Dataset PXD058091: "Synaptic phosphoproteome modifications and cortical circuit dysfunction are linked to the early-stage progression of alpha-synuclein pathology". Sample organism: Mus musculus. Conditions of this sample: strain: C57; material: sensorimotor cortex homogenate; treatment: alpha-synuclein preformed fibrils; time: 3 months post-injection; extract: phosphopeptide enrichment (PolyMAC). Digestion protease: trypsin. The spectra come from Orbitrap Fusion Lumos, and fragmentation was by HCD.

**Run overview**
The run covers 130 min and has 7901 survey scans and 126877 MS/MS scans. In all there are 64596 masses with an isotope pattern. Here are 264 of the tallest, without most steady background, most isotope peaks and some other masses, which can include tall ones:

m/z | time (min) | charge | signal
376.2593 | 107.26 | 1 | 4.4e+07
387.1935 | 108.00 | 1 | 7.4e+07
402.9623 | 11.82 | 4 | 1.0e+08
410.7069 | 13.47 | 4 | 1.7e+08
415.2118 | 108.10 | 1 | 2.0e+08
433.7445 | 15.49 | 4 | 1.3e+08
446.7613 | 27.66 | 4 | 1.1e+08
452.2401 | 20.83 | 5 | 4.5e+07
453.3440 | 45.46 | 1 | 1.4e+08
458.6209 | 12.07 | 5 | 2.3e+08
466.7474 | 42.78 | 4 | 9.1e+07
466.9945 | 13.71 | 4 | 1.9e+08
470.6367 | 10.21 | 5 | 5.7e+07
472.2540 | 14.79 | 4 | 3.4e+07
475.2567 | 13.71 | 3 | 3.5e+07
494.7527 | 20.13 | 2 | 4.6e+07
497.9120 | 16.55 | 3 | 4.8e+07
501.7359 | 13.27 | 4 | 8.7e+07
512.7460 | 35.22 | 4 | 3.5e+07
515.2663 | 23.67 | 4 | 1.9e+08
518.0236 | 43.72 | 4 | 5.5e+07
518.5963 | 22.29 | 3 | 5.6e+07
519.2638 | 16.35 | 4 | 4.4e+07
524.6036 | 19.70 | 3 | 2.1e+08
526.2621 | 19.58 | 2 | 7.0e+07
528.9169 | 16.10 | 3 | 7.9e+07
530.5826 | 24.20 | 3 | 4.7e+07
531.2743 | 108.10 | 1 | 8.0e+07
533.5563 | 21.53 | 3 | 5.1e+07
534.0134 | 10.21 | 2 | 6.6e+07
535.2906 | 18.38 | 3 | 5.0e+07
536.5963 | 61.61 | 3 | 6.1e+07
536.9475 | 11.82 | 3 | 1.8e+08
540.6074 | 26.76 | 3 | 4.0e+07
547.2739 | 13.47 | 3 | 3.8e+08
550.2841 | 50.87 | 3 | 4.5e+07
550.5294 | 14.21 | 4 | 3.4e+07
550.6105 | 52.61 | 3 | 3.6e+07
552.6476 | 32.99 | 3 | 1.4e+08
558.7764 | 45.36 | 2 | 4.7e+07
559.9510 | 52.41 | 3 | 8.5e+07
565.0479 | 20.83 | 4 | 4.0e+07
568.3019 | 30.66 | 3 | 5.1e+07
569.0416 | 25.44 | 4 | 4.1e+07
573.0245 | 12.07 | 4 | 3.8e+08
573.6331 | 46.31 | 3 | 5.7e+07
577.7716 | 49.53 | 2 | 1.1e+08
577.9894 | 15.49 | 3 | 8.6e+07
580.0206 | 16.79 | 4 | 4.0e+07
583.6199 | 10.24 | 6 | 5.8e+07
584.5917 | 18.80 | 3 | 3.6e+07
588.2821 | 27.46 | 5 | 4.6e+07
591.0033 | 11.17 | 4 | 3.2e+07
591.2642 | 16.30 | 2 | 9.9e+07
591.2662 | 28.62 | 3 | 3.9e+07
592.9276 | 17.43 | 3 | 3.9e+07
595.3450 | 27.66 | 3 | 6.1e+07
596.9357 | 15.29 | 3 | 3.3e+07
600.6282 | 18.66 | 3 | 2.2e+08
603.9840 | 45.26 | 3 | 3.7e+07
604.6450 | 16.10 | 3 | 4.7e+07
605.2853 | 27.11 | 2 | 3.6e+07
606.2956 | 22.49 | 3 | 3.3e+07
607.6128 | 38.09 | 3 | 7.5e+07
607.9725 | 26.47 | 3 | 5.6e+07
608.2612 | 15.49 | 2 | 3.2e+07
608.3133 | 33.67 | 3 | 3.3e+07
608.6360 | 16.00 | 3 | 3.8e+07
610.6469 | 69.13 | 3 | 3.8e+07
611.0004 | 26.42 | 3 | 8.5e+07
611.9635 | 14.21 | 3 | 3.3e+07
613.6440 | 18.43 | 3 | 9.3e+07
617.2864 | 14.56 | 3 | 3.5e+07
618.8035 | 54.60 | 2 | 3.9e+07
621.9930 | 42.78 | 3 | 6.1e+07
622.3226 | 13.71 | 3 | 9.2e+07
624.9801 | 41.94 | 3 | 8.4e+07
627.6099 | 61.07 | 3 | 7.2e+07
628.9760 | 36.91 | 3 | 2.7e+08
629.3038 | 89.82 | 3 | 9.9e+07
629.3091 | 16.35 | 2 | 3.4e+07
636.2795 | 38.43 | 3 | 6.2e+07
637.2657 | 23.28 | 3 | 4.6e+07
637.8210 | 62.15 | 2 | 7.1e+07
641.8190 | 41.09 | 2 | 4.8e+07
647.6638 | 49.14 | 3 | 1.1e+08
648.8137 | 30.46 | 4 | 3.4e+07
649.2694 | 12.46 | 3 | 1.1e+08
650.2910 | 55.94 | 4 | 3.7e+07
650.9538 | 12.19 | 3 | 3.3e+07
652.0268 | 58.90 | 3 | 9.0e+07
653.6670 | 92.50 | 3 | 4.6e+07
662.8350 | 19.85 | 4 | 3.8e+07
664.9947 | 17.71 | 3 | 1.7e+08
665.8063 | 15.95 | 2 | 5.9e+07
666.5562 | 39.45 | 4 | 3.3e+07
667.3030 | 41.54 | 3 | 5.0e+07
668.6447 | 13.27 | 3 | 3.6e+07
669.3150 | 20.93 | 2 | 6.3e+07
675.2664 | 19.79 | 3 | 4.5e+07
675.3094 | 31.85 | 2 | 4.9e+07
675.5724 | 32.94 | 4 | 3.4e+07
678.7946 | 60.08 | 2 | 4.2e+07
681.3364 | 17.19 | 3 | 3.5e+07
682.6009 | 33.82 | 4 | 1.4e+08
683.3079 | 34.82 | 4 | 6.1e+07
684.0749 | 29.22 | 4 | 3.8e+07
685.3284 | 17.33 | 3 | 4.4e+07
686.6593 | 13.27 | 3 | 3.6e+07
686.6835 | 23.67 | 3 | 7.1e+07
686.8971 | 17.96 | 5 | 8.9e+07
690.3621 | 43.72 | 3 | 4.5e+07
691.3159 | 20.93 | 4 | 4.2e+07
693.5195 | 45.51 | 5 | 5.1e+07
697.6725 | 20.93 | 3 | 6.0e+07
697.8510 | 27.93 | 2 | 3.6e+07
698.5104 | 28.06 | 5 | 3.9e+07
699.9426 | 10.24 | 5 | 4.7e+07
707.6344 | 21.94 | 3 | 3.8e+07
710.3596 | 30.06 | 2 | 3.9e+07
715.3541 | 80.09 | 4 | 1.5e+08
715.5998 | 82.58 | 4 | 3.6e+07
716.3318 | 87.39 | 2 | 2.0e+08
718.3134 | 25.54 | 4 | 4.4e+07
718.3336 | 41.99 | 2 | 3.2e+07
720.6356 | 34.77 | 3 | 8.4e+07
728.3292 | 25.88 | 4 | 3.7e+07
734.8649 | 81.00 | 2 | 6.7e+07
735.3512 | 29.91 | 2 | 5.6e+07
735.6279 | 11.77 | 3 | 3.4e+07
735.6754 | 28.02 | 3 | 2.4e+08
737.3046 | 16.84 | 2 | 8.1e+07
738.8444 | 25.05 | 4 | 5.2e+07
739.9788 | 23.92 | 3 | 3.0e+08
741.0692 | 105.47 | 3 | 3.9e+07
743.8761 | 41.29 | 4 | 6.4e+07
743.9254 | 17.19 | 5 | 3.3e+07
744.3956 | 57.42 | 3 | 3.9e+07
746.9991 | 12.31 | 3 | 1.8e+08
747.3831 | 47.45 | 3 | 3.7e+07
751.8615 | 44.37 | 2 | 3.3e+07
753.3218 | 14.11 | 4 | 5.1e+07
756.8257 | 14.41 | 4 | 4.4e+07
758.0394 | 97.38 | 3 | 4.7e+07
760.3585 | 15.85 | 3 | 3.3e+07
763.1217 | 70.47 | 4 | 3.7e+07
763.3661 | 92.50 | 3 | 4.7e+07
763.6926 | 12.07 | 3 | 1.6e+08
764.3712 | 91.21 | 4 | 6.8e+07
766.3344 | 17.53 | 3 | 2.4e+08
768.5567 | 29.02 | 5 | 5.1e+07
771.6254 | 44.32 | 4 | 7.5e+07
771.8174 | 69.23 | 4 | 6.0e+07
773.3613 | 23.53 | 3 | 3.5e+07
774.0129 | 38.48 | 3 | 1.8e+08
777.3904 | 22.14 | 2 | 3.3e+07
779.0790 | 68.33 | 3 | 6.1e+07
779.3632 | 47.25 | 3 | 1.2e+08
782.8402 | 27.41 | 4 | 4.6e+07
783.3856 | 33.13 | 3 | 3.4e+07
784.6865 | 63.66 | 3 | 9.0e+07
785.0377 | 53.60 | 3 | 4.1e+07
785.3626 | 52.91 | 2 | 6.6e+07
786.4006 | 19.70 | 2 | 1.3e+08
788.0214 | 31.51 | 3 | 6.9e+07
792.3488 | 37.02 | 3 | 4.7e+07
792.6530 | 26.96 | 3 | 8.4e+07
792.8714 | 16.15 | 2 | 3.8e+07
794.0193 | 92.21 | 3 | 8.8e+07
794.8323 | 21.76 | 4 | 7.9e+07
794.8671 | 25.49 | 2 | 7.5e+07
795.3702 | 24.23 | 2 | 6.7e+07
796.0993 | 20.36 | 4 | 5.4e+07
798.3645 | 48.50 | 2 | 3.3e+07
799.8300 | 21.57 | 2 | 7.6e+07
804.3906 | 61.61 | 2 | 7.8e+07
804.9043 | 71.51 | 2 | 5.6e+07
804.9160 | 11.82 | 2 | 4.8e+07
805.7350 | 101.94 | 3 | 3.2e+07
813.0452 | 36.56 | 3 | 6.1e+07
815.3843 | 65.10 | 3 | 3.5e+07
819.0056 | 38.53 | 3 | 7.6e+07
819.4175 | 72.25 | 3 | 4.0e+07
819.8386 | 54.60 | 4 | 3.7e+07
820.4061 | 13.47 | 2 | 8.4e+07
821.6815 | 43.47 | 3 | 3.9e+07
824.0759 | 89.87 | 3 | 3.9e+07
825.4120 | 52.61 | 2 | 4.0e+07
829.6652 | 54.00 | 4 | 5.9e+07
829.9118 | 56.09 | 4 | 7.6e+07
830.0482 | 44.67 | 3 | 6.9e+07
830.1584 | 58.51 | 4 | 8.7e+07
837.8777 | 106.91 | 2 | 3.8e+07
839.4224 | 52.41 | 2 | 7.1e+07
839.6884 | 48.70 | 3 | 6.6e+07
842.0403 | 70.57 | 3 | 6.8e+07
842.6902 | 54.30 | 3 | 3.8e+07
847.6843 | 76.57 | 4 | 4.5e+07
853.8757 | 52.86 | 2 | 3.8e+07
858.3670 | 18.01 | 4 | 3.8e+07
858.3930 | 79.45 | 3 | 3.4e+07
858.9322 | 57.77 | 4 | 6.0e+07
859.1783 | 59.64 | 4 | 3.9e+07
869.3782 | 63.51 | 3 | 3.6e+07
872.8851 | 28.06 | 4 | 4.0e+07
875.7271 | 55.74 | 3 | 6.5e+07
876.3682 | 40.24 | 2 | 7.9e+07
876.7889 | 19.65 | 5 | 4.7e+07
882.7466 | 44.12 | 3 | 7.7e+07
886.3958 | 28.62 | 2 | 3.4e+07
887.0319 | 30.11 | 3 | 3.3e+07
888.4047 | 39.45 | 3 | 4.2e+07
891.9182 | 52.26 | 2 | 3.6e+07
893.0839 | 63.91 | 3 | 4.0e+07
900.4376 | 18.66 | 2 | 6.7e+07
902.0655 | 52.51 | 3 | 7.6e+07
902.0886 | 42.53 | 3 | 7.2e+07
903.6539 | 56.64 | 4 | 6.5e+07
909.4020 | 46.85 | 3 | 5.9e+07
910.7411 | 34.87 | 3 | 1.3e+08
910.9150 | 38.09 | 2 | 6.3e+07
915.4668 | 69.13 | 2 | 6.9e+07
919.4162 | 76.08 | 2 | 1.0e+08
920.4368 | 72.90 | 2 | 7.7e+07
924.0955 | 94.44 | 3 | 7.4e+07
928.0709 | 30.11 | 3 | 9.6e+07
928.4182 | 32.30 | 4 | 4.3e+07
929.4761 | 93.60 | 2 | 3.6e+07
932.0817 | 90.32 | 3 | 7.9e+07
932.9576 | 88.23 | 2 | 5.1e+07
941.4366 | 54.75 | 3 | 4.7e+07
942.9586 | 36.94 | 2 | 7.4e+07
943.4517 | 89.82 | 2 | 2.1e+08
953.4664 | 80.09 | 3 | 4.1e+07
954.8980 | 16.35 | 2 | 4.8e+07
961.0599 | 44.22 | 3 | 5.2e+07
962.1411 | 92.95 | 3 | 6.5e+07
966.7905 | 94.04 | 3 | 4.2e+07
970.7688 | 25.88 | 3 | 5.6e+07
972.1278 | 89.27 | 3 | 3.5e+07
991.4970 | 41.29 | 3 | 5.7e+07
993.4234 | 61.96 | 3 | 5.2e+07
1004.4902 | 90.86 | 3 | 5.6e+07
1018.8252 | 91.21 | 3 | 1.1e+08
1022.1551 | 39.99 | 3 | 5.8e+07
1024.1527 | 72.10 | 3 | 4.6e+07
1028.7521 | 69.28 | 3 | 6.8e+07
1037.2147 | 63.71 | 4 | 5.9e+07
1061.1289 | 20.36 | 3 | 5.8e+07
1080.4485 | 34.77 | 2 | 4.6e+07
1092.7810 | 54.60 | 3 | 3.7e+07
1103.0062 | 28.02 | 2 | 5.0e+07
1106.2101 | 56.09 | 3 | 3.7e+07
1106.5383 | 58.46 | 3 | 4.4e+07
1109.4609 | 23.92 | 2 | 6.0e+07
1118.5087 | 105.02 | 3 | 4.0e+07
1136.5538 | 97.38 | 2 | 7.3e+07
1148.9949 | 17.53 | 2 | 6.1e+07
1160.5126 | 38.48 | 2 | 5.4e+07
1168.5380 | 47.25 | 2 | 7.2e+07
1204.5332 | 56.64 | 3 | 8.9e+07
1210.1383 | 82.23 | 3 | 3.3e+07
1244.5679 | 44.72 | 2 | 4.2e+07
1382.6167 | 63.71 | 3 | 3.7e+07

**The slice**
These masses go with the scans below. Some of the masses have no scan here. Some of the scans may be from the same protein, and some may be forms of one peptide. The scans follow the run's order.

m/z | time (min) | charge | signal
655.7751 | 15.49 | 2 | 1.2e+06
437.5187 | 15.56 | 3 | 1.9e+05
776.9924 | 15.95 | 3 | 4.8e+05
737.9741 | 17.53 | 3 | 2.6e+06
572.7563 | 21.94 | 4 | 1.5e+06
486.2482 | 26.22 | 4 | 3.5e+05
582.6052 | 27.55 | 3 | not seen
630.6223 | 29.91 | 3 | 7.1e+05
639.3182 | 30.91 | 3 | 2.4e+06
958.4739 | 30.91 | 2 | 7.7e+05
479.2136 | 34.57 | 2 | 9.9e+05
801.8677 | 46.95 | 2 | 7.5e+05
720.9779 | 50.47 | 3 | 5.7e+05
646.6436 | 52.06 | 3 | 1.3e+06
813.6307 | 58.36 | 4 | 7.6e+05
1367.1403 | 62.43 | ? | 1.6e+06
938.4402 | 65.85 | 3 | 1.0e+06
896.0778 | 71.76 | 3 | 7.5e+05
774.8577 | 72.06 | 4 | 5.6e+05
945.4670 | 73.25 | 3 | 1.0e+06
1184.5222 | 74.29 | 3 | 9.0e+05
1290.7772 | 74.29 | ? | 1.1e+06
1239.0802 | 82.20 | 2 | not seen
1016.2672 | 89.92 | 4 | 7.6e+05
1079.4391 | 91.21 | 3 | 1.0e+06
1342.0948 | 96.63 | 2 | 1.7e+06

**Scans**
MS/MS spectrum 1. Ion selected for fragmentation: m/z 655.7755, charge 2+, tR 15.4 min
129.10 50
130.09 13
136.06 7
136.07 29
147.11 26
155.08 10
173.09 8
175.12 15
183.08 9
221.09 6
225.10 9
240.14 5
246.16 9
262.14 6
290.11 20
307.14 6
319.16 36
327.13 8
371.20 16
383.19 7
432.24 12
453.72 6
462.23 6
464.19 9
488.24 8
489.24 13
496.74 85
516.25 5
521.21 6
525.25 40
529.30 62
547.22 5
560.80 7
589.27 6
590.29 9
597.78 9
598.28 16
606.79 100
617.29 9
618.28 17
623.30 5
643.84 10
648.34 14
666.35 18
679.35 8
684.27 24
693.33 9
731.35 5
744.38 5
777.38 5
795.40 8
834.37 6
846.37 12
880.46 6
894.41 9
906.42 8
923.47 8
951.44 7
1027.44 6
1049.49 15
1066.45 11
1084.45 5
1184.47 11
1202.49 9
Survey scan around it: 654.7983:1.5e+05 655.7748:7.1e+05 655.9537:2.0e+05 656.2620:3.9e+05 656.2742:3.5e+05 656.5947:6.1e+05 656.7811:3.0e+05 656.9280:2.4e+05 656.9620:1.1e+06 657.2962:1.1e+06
Identified fragments:
147.11 → y1 +K
319.16 → y3 +GD
432.24 → y4 +I
529.30 → y5 +P
666.35 → y6 +H
795.40 → y7 +E
462.23 → y8^2 +Q
221.09 → b2 +YG
129.10 → y1-18
130.09 → y1-17
648.34 → y6-18
777.38 → y7-18
906.42 → y8-17
453.72 → y8-17^2
496.74 → y9-98^2
1049.49 → y10-98
525.25 → y10-98^2
290.11 → b3-98
547.22 → b5-98
684.27 → b6-98
894.41 → b8-98
1066.45 → b10-98
606.79 → precursor-98^2
383.19 → PIGD internal
136.07 → immonium Y
Putative peptide: YGS(ph)QEHPIGDK
Match confidence: 99%
Source protein: Ras GTPase-activating protein 3 (Rasa3, Q60790)

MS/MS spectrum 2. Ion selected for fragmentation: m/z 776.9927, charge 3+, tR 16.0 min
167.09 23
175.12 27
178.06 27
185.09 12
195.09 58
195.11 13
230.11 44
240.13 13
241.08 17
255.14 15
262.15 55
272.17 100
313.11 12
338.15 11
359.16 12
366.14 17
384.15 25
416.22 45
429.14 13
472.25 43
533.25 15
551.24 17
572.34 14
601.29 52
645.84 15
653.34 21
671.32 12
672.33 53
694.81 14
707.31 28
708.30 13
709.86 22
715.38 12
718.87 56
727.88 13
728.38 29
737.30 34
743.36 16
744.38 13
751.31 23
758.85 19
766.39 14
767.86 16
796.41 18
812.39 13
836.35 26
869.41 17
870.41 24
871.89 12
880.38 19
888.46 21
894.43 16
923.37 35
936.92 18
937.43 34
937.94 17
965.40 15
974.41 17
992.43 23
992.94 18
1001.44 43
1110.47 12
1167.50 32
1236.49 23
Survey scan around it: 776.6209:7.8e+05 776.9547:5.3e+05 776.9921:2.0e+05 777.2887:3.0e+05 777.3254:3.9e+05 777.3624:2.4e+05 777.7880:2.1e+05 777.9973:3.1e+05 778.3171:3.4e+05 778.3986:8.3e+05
Identified fragments:
175.12 → y1 +R
262.15 → y2 +S
551.24 → y5 +SSD
737.30 → y7 +GE
923.37 → y9 +GE
1236.49 → y12 +PSE
230.11 → b2 +TQ
359.16 → b3 +E
880.38 → y17-98^2
936.92 → y18-98^2
1001.44 → y19-98^2
937.43 → y18-98^2 isotope
Putative peptide: TQEISRPNS(ph)PSEGEGESSDSR
Match confidence: 98%
Source protein: Arginine-glutamic acid dipeptide repeats protein (Rere, Q80TZ9)

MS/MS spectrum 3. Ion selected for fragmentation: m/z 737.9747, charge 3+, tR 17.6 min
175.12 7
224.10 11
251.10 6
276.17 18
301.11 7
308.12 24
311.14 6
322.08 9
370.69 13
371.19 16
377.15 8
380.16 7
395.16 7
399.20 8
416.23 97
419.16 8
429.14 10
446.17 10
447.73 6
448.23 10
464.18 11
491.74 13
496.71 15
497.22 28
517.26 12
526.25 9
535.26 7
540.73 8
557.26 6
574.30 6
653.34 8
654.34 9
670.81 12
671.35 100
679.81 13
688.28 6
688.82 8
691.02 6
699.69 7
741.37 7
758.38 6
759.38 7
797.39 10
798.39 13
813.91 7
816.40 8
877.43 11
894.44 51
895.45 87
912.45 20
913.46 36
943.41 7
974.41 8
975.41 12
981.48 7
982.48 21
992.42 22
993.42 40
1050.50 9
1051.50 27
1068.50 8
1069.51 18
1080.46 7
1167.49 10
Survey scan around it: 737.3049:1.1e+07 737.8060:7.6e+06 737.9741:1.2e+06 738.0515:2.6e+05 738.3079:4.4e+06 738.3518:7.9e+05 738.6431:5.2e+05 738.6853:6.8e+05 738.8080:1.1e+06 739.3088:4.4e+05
Identified fragments: no assignments
Putative peptide: no confident match

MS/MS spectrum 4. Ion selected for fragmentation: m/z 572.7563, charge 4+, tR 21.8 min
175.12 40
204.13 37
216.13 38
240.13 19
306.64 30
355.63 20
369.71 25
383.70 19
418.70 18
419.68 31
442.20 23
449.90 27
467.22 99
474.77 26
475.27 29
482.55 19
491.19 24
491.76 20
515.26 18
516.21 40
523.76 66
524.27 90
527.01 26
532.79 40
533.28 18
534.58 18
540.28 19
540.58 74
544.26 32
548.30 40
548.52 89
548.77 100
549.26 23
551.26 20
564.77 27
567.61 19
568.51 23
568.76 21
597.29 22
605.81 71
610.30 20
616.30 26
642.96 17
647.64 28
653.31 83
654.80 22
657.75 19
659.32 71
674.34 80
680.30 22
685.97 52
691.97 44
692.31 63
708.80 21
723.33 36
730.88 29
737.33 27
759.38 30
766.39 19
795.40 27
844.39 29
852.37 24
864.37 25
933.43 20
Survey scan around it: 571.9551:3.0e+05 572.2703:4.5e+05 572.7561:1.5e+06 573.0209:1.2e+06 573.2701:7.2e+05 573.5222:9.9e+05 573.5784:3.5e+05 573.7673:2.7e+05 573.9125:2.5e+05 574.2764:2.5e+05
Identified fragments: no assignments
Putative peptide: not identified

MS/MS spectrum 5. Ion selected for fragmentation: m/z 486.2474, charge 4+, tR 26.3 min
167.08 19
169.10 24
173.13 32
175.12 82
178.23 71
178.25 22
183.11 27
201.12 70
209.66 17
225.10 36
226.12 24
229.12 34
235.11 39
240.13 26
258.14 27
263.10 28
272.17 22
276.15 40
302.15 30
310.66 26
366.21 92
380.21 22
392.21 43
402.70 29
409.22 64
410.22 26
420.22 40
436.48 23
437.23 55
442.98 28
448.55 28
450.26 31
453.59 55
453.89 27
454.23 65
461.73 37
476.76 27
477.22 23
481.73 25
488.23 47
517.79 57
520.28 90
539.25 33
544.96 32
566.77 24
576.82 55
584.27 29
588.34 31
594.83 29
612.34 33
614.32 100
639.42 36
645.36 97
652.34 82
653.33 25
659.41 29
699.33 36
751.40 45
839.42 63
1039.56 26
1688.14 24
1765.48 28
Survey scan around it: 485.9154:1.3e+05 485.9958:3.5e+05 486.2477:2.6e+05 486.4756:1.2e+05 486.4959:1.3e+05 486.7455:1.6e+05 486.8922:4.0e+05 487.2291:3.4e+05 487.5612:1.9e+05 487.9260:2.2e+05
Identified fragments:
392.21 → y4
588.34 → y6 +PV
645.36 → y7 +G
420.22 → y9^2 +GH
476.76 → y10^2 +L
1039.56 → y11 +S
520.28 → y11^2
576.82 → y12^2 +L
612.34 → y13^2 +A
454.23 → b4
310.66 → b6-98^2
481.73 → precursor-17^4
240.13 → SLG-18 internal
258.14 → SLG internal
Putative peptide: KTHSS(ph)PALSLGHGPVTGSK selected as M+1
Match confidence: 75%
Other candidates: KTHS(ph)SPALSLGHGPVTGSK selected as M+1 (10%); KT(ph)HSSPALSLGHGPVTGSK selected as M+1 (10%)
The peaks do not settle the modification site.
Source protein: PH and SEC7 domain-containing protein 2 (Psd2, Q6P1I6)

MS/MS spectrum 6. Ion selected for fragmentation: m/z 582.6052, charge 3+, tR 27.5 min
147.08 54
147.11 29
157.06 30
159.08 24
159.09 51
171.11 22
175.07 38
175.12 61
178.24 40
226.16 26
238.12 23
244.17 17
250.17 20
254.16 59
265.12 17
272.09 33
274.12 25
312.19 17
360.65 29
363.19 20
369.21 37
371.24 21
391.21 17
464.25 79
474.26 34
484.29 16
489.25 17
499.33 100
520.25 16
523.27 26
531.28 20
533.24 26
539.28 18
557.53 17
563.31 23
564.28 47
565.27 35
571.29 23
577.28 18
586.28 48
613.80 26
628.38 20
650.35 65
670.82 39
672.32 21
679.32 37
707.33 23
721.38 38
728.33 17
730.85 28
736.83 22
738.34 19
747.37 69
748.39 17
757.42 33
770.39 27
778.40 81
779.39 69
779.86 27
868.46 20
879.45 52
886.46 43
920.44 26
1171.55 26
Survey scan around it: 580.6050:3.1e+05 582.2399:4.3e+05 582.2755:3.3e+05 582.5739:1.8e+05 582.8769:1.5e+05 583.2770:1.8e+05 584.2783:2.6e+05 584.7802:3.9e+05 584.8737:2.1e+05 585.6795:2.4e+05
Identified fragments:
175.12 → y1 +R
363.19 → y3 +ST
464.25 → y4 +T
563.31 → y5 +V
650.35 → y6 +S
721.38 → y7 +A
778.40 → y8 +G
879.45 → y9 +T
539.28 → b6-98
369.21 → PTVA internal
Putative peptide: TS(ph)PTVATQTGASVTSTR selected as M+1
Match confidence: 65%
Other candidates: TSPT(ph)VATQTGASVTSTR selected as M+1 (10%); T(ph)SPTVATQTGASVTSTR selected as M+1 (5%); T(ph)SPTVATQ(deam)TGASVTSTR (5%)
Source protein: Protein FAM117B (Fam117b, Q3U3E2)

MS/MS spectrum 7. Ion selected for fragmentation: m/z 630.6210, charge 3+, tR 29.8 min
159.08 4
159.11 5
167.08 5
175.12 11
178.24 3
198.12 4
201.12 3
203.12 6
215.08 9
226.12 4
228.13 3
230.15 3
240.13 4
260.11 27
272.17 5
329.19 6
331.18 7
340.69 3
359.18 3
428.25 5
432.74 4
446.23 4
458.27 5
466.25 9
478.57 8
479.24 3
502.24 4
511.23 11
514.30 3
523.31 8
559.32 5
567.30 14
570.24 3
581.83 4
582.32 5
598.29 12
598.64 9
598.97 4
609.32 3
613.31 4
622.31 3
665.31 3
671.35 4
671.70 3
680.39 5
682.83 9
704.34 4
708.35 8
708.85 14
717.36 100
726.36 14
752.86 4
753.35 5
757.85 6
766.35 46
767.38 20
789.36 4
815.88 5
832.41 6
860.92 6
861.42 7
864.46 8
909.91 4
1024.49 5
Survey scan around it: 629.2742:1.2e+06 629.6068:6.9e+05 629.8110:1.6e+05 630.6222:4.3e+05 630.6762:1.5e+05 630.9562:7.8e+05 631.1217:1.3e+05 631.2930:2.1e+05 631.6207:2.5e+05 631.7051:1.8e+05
Identified fragments:
175.12 → y1 +R
272.17 → y2 +P
329.19 → y3 +G
466.25 → y4 +H
567.30 → y5 +T
680.39 → y6 +I
340.69 → y6^2
864.46 → y8 +PS
432.74 → y8^2
1024.49 → y9 +C(cam)
766.35 → y13^2
815.88 → y14^2 +V
909.91 → y16^2 +GM
260.11 → b3 +AGM
359.18 → b4 +V
717.36 → y13-98^2
832.41 → y15-98^2
860.92 → y16-98^2
331.18 → a4
201.12 → SI internal
861.42 → y16-98^2 isotope
Putative peptide: AGMVPS(ph)RSC(cam)PSITHGPR
Match confidence: 55%
Other candidates: AGMVPSRS(ph)C(cam)PSITHGPR (45%)
The peaks do not settle the modification site.
Source protein: FERM domain-containing protein 5 (Frmd5, Q6P5H6)

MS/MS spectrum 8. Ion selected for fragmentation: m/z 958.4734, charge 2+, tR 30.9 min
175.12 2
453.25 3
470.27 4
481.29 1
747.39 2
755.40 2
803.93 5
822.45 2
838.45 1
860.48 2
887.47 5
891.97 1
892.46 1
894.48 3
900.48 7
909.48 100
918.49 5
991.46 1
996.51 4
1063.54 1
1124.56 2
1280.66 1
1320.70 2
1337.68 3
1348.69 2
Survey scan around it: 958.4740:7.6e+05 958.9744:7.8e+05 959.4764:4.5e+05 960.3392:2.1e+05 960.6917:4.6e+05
Identified fragments:
175.12 → y1 +R
470.27 → y4 +PPT
755.40 → y7 +PST
996.51 → y10 +PGS
1124.56 → y12 +GA
1280.66 → y14 +GV
1337.68 → y15 +G
747.39 → y16^2 +R
803.93 → y17^2 +L
453.25 → y4-17
838.45 → y18-98^2
481.29 → b5-98
822.45 → b10-98
1348.69 → b16-98
909.48 → precursor-98^2
Putative peptide: AAS(ph)LRGGVGAPGSPSTPPTR
Match confidence: 99%
Source protein: Protein phosphatase 1H (Ppm1h, Q3UYC0)

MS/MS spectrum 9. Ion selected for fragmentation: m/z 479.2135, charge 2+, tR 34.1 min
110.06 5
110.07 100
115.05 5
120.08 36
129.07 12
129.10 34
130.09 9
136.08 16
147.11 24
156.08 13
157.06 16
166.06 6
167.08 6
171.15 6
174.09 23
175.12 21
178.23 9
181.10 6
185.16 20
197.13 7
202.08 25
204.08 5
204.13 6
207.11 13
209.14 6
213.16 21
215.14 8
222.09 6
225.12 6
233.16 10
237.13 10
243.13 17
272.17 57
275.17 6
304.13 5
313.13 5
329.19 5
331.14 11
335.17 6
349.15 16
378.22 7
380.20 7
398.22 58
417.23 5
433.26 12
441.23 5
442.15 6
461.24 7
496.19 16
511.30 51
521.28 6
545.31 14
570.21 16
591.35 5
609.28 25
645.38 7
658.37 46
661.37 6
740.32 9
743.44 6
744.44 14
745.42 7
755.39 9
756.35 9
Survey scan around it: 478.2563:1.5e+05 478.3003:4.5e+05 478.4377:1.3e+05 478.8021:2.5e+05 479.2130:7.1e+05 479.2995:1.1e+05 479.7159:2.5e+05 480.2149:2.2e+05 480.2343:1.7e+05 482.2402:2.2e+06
Identified fragments:
175.12 → y1 +R
272.17 → y2 +P
496.19 → y4 +GS(ph)
609.28 → y5 +L
756.35 → y6 +F
202.08 → b2 +NS
349.15 → b3 +F
398.22 → y4-98
511.30 → y5-98
658.37 → y6-98
331.14 → b3-18
174.09 → a2
120.08 → immonium F
Putative peptide: NSFLGS(ph)PR
Match confidence: 99%
Source protein: Serine/threonine-protein kinase BRSK2 (Brsk2, Q69Z98) (or a close relative)

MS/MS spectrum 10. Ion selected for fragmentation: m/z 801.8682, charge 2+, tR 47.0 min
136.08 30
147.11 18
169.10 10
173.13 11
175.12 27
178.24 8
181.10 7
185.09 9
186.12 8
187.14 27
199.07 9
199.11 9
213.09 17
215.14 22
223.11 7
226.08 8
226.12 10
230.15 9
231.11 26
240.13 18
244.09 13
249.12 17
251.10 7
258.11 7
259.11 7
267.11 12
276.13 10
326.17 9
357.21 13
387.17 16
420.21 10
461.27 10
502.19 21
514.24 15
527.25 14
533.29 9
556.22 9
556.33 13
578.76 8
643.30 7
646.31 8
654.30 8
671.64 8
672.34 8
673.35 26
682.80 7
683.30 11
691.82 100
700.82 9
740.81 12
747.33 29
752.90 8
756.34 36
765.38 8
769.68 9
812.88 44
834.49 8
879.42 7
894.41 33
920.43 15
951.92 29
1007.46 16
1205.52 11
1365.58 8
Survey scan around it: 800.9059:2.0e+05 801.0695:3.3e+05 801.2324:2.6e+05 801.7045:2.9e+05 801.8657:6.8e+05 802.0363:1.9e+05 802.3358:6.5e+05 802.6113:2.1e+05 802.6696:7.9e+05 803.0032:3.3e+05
Identified fragments:
147.11 → y1 +K
420.21 → y4 +DAS
533.29 → y5 +I
920.43 → y10
1007.46 → y11 +S
215.14 → b2 +TL
683.30 → b6
187.14 → a2
Putative peptide: TLLS(ph)TSGGSADIDASK
Match confidence: 75%
Other candidates: TLLST(ph)SGGSADIDASK (15%)
The peaks do not settle the modification site.
Source protein: Volume-regulated anion channel subunit LRRC8B (Lrrc8b, Q5DU41)

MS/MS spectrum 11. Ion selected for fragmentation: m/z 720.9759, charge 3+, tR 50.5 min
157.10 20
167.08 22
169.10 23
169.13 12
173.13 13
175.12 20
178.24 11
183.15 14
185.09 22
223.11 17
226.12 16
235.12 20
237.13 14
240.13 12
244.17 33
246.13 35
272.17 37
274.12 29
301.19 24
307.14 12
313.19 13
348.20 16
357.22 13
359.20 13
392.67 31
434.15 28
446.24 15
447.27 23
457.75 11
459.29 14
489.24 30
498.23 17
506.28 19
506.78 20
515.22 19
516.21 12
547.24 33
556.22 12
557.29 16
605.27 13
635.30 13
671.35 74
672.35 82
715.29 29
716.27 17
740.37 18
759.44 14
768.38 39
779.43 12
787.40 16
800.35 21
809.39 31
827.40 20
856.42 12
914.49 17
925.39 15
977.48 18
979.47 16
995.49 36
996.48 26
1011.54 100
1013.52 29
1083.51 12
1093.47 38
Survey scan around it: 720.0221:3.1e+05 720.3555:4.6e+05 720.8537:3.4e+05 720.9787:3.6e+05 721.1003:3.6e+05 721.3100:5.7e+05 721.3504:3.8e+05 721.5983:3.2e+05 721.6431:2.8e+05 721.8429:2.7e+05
Identified fragments:
175.12 → y1 +R
272.17 → y2 +P
359.20 → y3 +S
446.24 → y4 +S
671.35 → y6 +PQ
925.39 → y8 +SS(ph)
1093.47 → y10 +PA
547.24 → y10^2
274.12 → b2 +C(cam)I
434.15 → b3 +C(cam)
740.37 → y7-98
827.40 → y8-98
995.49 → y10-98
800.35 → b7-18
246.13 → a2
715.29 → precursor-17^3
635.30 → PSLSYS internal
Putative peptide: C(cam)IC(cam)PSLSYSPASS(ph)PQSSPR
Match confidence: 95%
Source protein: Calcium/calmodulin-dependent protein kinase kinase 2 (Camkk2, Q8C078)

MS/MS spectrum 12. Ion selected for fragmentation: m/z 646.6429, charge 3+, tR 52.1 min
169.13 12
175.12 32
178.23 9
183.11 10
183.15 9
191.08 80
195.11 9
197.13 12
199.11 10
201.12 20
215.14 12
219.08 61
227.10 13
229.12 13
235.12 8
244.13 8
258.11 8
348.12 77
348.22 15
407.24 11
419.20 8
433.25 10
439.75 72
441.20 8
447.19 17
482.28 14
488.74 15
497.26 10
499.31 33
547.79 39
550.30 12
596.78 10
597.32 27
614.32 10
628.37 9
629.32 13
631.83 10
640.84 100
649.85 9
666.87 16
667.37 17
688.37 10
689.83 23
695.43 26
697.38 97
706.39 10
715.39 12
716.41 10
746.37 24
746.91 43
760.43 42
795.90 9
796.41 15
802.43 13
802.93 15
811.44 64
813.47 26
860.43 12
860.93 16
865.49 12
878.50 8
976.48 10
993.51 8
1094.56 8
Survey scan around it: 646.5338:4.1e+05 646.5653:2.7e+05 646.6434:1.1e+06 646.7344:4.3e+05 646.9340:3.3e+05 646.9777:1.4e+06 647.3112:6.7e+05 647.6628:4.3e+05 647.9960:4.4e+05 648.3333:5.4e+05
Identified fragments:
175.12 → y1 +R
499.31 → y4 +PAR
695.43 → y6 +PV
348.22 → y6^2
976.48 → y9 +GGS(ph)
488.74 → y9^2
596.78 → y11^2 +TD
689.83 → y13^2 +SV
795.90 → y15^2 +VL
860.43 → y16^2 +E
219.08 → b2 +SM
348.12 → b3 +E
447.19 → b4 +V
746.37 → b7 +LSV
482.28 → y4-17
878.50 → y9-98
439.75 → y9-98^2
993.51 → y10-98
497.26 → y10-98^2
1094.56 → y11-98
547.79 → y11-98^2
597.32 → y12-98^2
640.84 → y13-98^2
697.38 → y14-98^2
746.91 → y15-98^2
811.44 → y16-98^2
191.08 → a2
419.20 → a4
169.13 → PV-28 internal
183.11 → LS-18 internal
197.13 → PV internal
201.12 → LS internal
229.12 → EV internal
860.93 → y16^2 isotope
Putative peptide: SMEVLSVTDGGS(ph)PVPARR
Match confidence: 99%
Source protein: Serine/threonine-protein kinase BRSK2 (Brsk2, Q69Z98)

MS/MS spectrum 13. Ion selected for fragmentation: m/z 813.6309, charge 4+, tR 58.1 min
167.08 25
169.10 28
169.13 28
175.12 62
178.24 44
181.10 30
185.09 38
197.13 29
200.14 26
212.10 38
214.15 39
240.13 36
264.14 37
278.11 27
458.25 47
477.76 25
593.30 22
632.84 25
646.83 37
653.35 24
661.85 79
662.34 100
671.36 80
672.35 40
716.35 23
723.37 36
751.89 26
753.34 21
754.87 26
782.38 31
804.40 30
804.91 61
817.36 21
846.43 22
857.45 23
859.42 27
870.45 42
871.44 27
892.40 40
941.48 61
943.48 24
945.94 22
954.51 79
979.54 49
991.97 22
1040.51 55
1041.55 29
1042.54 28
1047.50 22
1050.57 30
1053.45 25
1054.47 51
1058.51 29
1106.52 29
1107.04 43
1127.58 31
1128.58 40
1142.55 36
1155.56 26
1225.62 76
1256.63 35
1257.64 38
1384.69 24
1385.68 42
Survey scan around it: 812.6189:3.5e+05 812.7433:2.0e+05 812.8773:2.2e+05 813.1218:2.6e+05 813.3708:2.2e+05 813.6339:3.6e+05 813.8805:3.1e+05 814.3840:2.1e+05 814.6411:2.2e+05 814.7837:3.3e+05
Identified fragments:
175.12 → y1 +R
458.25 → y3 +PW
671.36 → y6 +GGV
954.51 → y9 +PSV
477.76 → y9^2
1041.55 → y10 +S
1128.58 → y11 +S
1225.62 → y12 +P
661.85 → y13^2 +P
593.30 → b6
751.89 → y15-98^2
662.34 → y13^2 isotope
Putative peptide: GTPVHTPKES(ph)PAGTPNPT(ph)PPSSPSVGGVPWR
Match confidence: 40%
Other candidates: GTPVHTPKES(ph)PAGT(ph)PNPTPPSSPSVGGVPWR (25%); GTPVHTPKESPAGT(ph)PNPT(ph)PPSSPSVGGVPWR (15%)
The peaks do not settle the modification site.
Source protein: Serine/threonine-protein kinase BRSK2 (Brsk2, Q69Z98), if the peptide is right

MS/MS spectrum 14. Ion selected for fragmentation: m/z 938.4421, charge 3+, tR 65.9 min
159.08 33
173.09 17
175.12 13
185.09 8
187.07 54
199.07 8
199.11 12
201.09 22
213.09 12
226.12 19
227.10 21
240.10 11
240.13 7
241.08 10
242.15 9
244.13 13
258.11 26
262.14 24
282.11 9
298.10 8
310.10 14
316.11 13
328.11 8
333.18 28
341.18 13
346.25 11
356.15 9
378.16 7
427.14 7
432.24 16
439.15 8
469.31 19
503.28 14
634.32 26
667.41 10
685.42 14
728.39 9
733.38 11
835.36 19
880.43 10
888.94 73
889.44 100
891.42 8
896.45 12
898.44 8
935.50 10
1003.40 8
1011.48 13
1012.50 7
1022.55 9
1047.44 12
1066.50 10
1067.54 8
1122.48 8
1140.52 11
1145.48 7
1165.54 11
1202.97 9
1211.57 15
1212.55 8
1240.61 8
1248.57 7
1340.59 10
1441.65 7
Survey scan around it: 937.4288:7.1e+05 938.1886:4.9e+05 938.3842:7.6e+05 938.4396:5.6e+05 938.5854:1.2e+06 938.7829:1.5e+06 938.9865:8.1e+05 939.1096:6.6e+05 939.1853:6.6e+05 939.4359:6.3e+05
Identified fragments:
346.25 → y3 +AKK
685.42 → y6 +PEL
1165.54 → y10
469.31 → b4
667.41 → b6 +PT
1022.55 → b9 +PEE
1240.61 → b11 +MS
1248.57 → y11-98
1441.65 → y12-18
888.94 → b16-98^2
889.44 → b16-98^2 isotope
Putative peptide: KLQVPTPEEMSNLT(ph)PESS(ph)PELAKK
Match confidence: 65%
Other candidates: KLQVPTPEEMSNLT(ph)PES(ph)SPELAKK (15%)
The peaks do not settle the modification site.
Source protein: Serine/threonine-protein kinase BRSK2 (Brsk2, Q69Z98)

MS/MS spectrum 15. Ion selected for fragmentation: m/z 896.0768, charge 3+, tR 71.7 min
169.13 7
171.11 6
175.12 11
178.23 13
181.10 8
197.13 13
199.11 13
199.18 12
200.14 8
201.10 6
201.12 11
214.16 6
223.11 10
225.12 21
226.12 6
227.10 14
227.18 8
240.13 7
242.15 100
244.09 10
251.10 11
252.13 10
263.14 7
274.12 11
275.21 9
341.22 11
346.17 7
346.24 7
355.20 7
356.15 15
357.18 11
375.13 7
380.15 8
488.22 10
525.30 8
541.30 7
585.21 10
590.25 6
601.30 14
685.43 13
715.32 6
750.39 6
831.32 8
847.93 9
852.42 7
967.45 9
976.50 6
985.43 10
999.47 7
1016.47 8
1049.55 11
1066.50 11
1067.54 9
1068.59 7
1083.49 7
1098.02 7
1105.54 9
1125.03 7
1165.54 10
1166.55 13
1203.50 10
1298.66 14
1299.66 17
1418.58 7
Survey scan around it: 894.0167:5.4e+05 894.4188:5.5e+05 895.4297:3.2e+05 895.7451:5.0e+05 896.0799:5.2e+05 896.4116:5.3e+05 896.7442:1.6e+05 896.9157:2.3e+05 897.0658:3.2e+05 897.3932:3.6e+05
Identified fragments:
275.21 → y2 +KK
346.24 → y3 +A
685.43 → y6 +PEL
852.42 → y7 +S(ph)
1165.54 → y10 +PES
242.15 → b2 +LQ
341.22 → b3 +V
225.12 → b2-17
214.16 → a2
356.15 → PEE internal
1166.55 → y10 isotope
Putative peptide: LQVPTPEEMSNLT(ph)PESS(ph)PELAKK selected as M+1
Match confidence: 65%
Other candidates: LQVPT(ph)PEEMSNLTPESS(ph)PELAKK selected as M+1 (15%); LQVPTPEEMS(ph)NLTPESS(ph)PELAKK selected as M+1 (5%)
The peaks do not settle the modification site.
Source protein: Serine/threonine-protein kinase BRSK2 (Brsk2, Q69Z98)

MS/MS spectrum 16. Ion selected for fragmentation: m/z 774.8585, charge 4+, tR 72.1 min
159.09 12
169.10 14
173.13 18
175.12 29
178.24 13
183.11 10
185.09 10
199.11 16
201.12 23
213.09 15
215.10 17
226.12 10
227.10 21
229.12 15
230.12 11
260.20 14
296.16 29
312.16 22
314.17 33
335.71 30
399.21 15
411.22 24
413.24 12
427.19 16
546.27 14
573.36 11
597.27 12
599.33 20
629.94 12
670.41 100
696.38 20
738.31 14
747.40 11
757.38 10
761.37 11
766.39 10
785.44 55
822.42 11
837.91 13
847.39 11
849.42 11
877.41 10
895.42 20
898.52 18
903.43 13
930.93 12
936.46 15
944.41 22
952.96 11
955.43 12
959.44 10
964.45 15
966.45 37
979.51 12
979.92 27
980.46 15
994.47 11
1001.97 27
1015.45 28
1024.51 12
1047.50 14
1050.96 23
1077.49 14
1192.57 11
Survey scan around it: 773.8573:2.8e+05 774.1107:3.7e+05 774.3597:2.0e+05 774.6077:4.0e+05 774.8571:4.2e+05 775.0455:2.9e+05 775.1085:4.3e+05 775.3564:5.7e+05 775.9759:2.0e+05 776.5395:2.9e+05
Identified fragments:
260.20 → y2 +IK
573.36 → y5 +DVV
670.41 → y6 +P
335.71 → y6^2
785.44 → y7 +D
898.52 → y8 +L
599.33 → b5
952.96 → y18-17^2
1077.49 → b9-98
944.41 → b16-98^2
979.92 → b17-98^2
1015.45 → b18-98^2
1050.96 → b19-98^2
312.16 → PDV internal
314.17 → DVV internal
411.22 → PDVV internal
427.19 → DPDV internal
Putative peptide: IKEEVLS(ph)ES(ph)ETEAHQDAAALDPDVVIK
Match confidence: 65%
Other candidates: IKEEVLS(ph)ESET(ph)EAHQDAAALDPDVVIK (15%); IKEEVLSES(ph)ET(ph)EAHQDAAALDPDVVIK (5%)
The peaks do not settle the modification site.
Source protein: Anaphase-promoting complex subunit 4 (Anapc4, Q91W96)

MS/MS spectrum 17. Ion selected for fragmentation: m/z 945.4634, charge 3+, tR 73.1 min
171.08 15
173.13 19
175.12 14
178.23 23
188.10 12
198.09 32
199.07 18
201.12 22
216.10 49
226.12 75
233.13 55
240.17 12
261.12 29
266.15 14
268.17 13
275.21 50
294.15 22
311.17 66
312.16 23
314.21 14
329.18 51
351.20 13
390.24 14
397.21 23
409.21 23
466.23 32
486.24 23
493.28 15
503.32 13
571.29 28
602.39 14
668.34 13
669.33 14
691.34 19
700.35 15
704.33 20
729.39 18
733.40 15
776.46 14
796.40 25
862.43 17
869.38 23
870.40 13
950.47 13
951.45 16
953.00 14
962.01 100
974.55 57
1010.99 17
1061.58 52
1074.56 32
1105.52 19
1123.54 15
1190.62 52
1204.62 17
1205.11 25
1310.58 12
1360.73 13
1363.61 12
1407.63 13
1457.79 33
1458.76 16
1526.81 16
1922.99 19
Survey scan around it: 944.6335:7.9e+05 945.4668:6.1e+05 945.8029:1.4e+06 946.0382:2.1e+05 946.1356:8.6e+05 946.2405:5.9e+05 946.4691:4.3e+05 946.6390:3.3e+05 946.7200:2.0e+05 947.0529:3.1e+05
Identified fragments:
275.21 → y2 +KK
390.24 → y3 +D
503.32 → y4 +L
602.39 → y5 +V
776.46 → y7 +SS
974.55 → y9 +PT
1061.58 → y10 +S
1190.62 → y11 +E
1360.73 → y13 +GI
1457.79 → y14 +P
729.39 → y14^2
1010.99 → y19^2
1123.54 → y21^2 +PQ
1205.11 → y22^2 +Y
216.10 → b2 +QS
329.18 → b3 +L
1526.81 → y15-98
1922.99 → y19-98
962.01 → y19-98^2
1074.56 → y21-98^2
1204.62 → y23-98^2
198.09 → b2-18
199.07 → b2-17
311.17 → b3-18
312.16 → b3-17
409.21 → b4-17
571.29 → b5-18
668.34 → b6-18
669.33 → b6-17
796.40 → b7-18
950.47 → b9-18
951.45 → b9-17
188.10 → a2
173.13 → SL-28 internal
201.12 → SL internal
226.12 → PQ internal
233.13 → PY-28 internal
261.12 → PY internal
268.17 → PGL internal
397.21 → PGLE internal
486.24 → PYPQ internal
493.28 → PQPGL internal
Putative peptide: QSLPYPQPGLES(ph)PGIESPTSSVLDKK
Match confidence: 99%
Source protein: Volume-regulated anion channel subunit LRRC8B (Lrrc8b, Q5DU41)

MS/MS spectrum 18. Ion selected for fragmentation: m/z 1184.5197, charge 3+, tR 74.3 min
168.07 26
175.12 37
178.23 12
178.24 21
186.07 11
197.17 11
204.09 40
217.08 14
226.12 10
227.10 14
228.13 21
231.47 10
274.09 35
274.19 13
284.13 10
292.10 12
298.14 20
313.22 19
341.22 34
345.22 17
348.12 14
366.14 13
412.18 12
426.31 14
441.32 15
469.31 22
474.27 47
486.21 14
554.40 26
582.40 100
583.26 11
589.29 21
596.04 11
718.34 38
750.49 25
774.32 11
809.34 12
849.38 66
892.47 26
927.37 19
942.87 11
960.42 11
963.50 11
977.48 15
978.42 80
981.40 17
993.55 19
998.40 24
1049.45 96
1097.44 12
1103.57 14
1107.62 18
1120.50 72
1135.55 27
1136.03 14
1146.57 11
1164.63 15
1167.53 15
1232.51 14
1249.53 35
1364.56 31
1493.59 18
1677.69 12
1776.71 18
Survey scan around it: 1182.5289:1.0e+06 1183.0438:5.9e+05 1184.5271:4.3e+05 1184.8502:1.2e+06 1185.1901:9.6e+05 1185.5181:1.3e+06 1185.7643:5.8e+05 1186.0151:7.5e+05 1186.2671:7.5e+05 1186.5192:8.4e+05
Identified fragments:
175.12 → y1 +R
274.19 → y2 +V
345.22 → y3 +A
474.27 → y4 +E
589.29 → y5 +D
718.34 → y6 +E
849.38 → y7 +M
978.42 → y8 +E
1049.45 → y9 +A
1120.50 → y10 +A
1249.53 → y11 +E
1364.56 → y12 +D
1493.59 → y13 +E
469.31 → b5
582.40 → b6 +L
750.49 → b8 +PA
1107.62 → b12
1164.63 → b13 +G
960.42 → y8-18
1232.51 → y11-17
1776.71 → y16-98
1167.53 → b24-98^2
441.32 → a5
554.40 → a6
217.08 → TD internal
226.12 → PAG internal
227.10 → PE internal
228.13 → LGG internal
284.13 → GPE internal
298.14 → PEA internal
341.22 → LGGL internal
412.18 → PAGGE internal
Putative peptide: KLGGLLPAGGENGPEATDVS(ph)DEDEAAEMEDEAVR
Match confidence: 85%
Other candidates: KLGGLLPAGGENGPEAT(ph)DVSDEDEAAEMEDEAVR (15%)
The peaks do not settle the modification site.
Source protein: 1-phosphatidylinositol 4,5-bisphosphate phosphodiesterase delta-1 (Plcd1, Q8R3B1)

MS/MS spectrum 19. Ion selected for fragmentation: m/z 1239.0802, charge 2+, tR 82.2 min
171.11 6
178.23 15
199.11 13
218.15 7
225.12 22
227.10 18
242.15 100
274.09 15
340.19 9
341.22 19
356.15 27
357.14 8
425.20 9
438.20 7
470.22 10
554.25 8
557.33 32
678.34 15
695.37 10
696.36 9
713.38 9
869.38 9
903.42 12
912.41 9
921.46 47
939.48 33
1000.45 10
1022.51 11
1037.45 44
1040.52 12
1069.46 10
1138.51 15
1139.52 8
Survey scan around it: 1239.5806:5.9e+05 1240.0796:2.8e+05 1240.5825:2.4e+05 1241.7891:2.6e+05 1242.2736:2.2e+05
Identified fragments:
218.15 → y2 +AK
557.33 → y5 +PEL
1037.45 → y9
1138.51 → y10 +T
242.15 → b2 +LQ
341.22 → b3 +V
713.38 → y7-98
939.48 → y9-98
1040.52 → y10-98
225.12 → b2-17
171.11 → PT-28 internal
199.11 → PT internal
227.10 → PE internal
340.19 → PEL internal
356.15 → PEE internal
425.20 → PTPE internal
554.25 → PTPEE internal
Putative peptide: LQVPTPEEMSNLTPESS(ph)PELAK
Match confidence: 70%
Other candidates: LQVPTPEEMSNLTPES(ph)SPELAK (15%)
The peaks do not settle the modification site.
Source protein: Serine/threonine-protein kinase BRSK2 (Brsk2, Q69Z98)

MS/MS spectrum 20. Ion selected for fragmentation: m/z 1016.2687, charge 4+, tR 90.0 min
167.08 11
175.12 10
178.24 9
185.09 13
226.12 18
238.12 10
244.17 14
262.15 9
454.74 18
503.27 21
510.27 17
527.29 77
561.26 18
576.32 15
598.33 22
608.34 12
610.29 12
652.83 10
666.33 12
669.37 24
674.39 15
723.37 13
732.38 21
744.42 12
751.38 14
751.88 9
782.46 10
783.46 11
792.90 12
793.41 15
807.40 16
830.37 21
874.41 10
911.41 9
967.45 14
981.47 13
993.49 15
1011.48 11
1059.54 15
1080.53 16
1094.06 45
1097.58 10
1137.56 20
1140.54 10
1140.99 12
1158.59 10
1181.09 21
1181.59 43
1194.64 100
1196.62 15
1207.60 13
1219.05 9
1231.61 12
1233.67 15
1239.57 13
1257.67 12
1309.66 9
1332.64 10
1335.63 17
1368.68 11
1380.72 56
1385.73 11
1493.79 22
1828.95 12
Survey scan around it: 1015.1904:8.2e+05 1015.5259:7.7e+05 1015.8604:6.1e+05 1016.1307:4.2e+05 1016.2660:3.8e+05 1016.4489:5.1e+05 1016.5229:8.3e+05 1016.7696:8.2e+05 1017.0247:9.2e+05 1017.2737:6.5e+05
Identified fragments:
175.12 → y1 +R
527.29 → y5
598.33 → y6 +A
669.37 → y7 +A
782.46 → y8 +I
1097.58 → y11 +SEV
1194.64 → y12 +P
1380.72 → y13 +W
1493.79 → y14 +L
1828.95 → y17 +PTH
1094.06 → y21^2
1137.56 → y22^2 +S
1181.09 → y23^2 +S
1309.66 → y26^2 +GTV
830.37 → b7
561.26 → b10^2 +PPP
666.33 → b12^2 +PL
751.38 → b14^2 +LG
510.27 → y5-17
732.38 → b7-98
1233.67 → b12-98
792.90 → b15-18^2
1207.60 → b24-18^2
1332.64 → b26-18^2
1385.73 → b27-98^2
167.08 → SP-18 internal
185.09 → SP internal
226.12 → PQ internal
576.32 → PPRPQ internal
793.41 → b15-18^2 isotope
1181.59 → y23^2 isotope
Putative peptide: SS(ph)PPRPQPPPPLLGTVSSPSSSPTHLWPSEVIAAPPSAR
Match confidence: 70%
Other candidates: S(ph)SPPRPQPPPPLLGTVSSPSSSPTHLWPSEVIAAPPSAR (20%)
The peaks do not settle the modification site.
Source protein: Protein FAM117B (Fam117b, Q3U3E2)

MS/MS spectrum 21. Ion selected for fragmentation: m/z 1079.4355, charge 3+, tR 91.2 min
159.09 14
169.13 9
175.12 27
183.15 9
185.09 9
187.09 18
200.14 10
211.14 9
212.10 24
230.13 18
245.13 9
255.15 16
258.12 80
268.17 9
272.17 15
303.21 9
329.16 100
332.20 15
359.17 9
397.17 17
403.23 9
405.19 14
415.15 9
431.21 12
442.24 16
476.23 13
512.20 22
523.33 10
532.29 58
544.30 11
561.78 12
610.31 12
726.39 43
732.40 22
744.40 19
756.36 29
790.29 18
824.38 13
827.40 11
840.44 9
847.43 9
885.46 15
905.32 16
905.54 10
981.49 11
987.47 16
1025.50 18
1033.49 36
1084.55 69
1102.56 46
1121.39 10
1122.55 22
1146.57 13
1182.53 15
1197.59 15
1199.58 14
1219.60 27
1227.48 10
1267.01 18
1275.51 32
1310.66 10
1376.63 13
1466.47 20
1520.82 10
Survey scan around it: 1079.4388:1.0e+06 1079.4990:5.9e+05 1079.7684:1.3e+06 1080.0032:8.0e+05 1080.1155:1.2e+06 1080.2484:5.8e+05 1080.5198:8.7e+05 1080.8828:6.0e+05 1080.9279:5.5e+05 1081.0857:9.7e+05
Identified fragments:
175.12 → y1 +R
303.21 → y2 +K
824.38 → y6
1182.53 → y9 +PFN
258.12 → b2 +AW
329.16 → b3 +A
442.24 → b4 +L
726.39 → y6-98
840.44 → y7-98
1084.55 → y9-98
1199.58 → y10-98
1275.51 → y22-98^2
230.13 → a2
332.20 → ALF internal
359.17 → PFN internal
397.17 → PPSD internal
415.15 → PSDD internal
512.20 → PPSDD internal
159.09 → immonium W
Putative peptide: AWALFPPSDDYDDTDDDDPFNPQES(ph)KR
Match confidence: 90%
Source protein: Protein tweety homolog 1 (Ttyh1, Q9D3A9)

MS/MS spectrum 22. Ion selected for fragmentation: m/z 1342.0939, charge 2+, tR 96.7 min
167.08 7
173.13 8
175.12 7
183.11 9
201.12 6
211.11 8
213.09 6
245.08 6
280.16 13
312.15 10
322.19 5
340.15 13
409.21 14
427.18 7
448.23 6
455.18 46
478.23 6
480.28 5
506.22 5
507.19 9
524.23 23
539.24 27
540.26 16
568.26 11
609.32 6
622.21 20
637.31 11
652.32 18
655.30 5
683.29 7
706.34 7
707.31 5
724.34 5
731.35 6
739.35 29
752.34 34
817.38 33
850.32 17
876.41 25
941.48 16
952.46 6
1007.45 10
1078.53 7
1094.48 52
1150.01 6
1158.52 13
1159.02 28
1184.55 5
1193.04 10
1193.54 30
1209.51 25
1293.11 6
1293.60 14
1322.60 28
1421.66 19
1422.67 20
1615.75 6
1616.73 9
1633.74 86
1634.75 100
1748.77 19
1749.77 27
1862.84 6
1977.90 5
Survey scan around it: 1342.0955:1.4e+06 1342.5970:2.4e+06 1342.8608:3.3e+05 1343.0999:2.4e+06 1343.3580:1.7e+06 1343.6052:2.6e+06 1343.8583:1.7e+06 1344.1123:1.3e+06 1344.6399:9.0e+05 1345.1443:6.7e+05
Identified fragments:
175.12 → y1 +R
322.19 → y2 +F
539.24 → y4 +GC(cam)
652.32 → y5 +L
739.35 → y6 +S
876.41 → y7 +H
1007.45 → y8 +M
1094.48 → y9 +S
1209.51 → y10 +D
1322.60 → y11 +L
1421.66 → y12 +V
1633.74 → y14 +PD
817.38 → y14^2
1748.77 → y15 +D
201.12 → b2 +SL
1615.75 → y14-18
1616.73 → y14-17
1193.04 → y21-98^2
183.11 → b2-18
280.16 → b3-18
480.28 → b5-98
609.32 → b6-98
724.34 → b7-98
952.46 → b9-98
173.13 → a2
1293.11 → precursor-98^2
213.09 → DP internal
245.08 → ED internal
312.15 → PDV internal
427.18 → DPDV internal
507.19 → PS(ph)LE internal
622.21 → PS(ph)LED internal
1293.60 → precursor-98^2 isotope
1422.67 → y12 isotope
1634.75 → y14 isotope
1749.77 → y15 isotope
Putative peptide: SLPS(ph)LEDIDPDVLDSMHSLGC(cam)FR
Match confidence: 95%
Source protein: Serine/threonine-protein kinase BRSK2 (Brsk2, Q69Z98)

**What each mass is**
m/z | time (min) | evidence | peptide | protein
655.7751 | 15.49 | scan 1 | YGS(ph)QEHPIGDK | Rasa3
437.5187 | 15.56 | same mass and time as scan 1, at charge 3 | YGS(ph)QEHPIGDK | Rasa3
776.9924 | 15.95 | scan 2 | TQEISRPNS(ph)PSEGEGESSDSR | Rere
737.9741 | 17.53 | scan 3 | unknown | -
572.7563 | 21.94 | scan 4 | unknown | -
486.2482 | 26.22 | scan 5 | KTHSS(ph)PALSLGHGPVTGSK selected as M+1 (site uncertain) | Psd2
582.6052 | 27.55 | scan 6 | TS(ph)PTVATQTGASVTSTR selected as M+1 (modification uncertain) | Fam117b
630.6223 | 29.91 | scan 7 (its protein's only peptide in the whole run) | AGMVPS(ph)RSC(cam)PSITHGPR (site uncertain) | Frmd5 (rests on one peptide)
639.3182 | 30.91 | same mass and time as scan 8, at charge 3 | AAS(ph)LRGGVGAPGSPSTPPTR | Ppm1h
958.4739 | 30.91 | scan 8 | AAS(ph)LRGGVGAPGSPSTPPTR | Ppm1h
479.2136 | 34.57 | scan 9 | NSFLGS(ph)PR | Brsk2 (or a close relative)
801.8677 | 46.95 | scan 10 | TLLS(ph)TSGGSADIDASK (site uncertain) | Lrrc8b
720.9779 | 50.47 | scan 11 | C(cam)IC(cam)PSLSYSPASS(ph)PQSSPR | Camkk2
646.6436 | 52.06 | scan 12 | SMEVLSVTDGGS(ph)PVPARR | Brsk2
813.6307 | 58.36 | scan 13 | GTPVHTPKES(ph)PAGTPNPT(ph)PPSSPSVGGVPWR (only a guess) | Brsk2, if the peptide is right
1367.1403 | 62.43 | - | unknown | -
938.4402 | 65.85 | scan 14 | KLQVPTPEEMSNLT(ph)PESS(ph)PELAKK (site uncertain) | Brsk2
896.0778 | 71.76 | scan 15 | LQVPTPEEMSNLT(ph)PESS(ph)PELAKK selected as M+1 (site uncertain) | Brsk2
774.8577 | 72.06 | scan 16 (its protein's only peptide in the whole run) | IKEEVLS(ph)ES(ph)ETEAHQDAAALDPDVVIK (site uncertain) | Anapc4 (rests on one peptide)
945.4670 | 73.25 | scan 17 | QSLPYPQPGLES(ph)PGIESPTSSVLDKK | Lrrc8b
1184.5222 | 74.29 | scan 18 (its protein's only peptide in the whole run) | KLGGLLPAGGENGPEATDVS(ph)DEDEAAEMEDEAVR (site uncertain) | Plcd1 (rests on one peptide)
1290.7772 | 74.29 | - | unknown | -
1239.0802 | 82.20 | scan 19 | LQVPTPEEMSNLTPESS(ph)PELAK (site uncertain) | Brsk2
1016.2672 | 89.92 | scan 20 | SS(ph)PPRPQPPPPLLGTVSSPSSSPTHLWPSEVIAAPPSAR (site uncertain) | Fam117b
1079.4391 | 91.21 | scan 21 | AWALFPPSDDYDDTDDDDPFNPQES(ph)KR | Ttyh1
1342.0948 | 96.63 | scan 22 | SLPS(ph)LEDIDPDVLDSMHSLGC(cam)FR | Brsk2

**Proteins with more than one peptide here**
- Scans 6 and 20: 2 peptides of Protein FAM117B (Fam117b, Q3U3E2). These scans cover residues 101-117 and 131-169 of its 584 residues.
- Scans 9, 12, 14, 15, 19 and 22: 6 peptides of Serine/threonine-protein kinase BRSK2 (Brsk2, Q69Z98). These scans cover residues 292-314, 383-400, 485-492 and 497-520 of its 735 residues. 1 of the peptides could also come from a close relative. Scan 13 may belong here too.
- Scans 10 and 17: 2 peptides of Volume-regulated anion channel subunit LRRC8B (Lrrc8b, Q5DU41). These scans cover residues 188-229 of its 803 residues.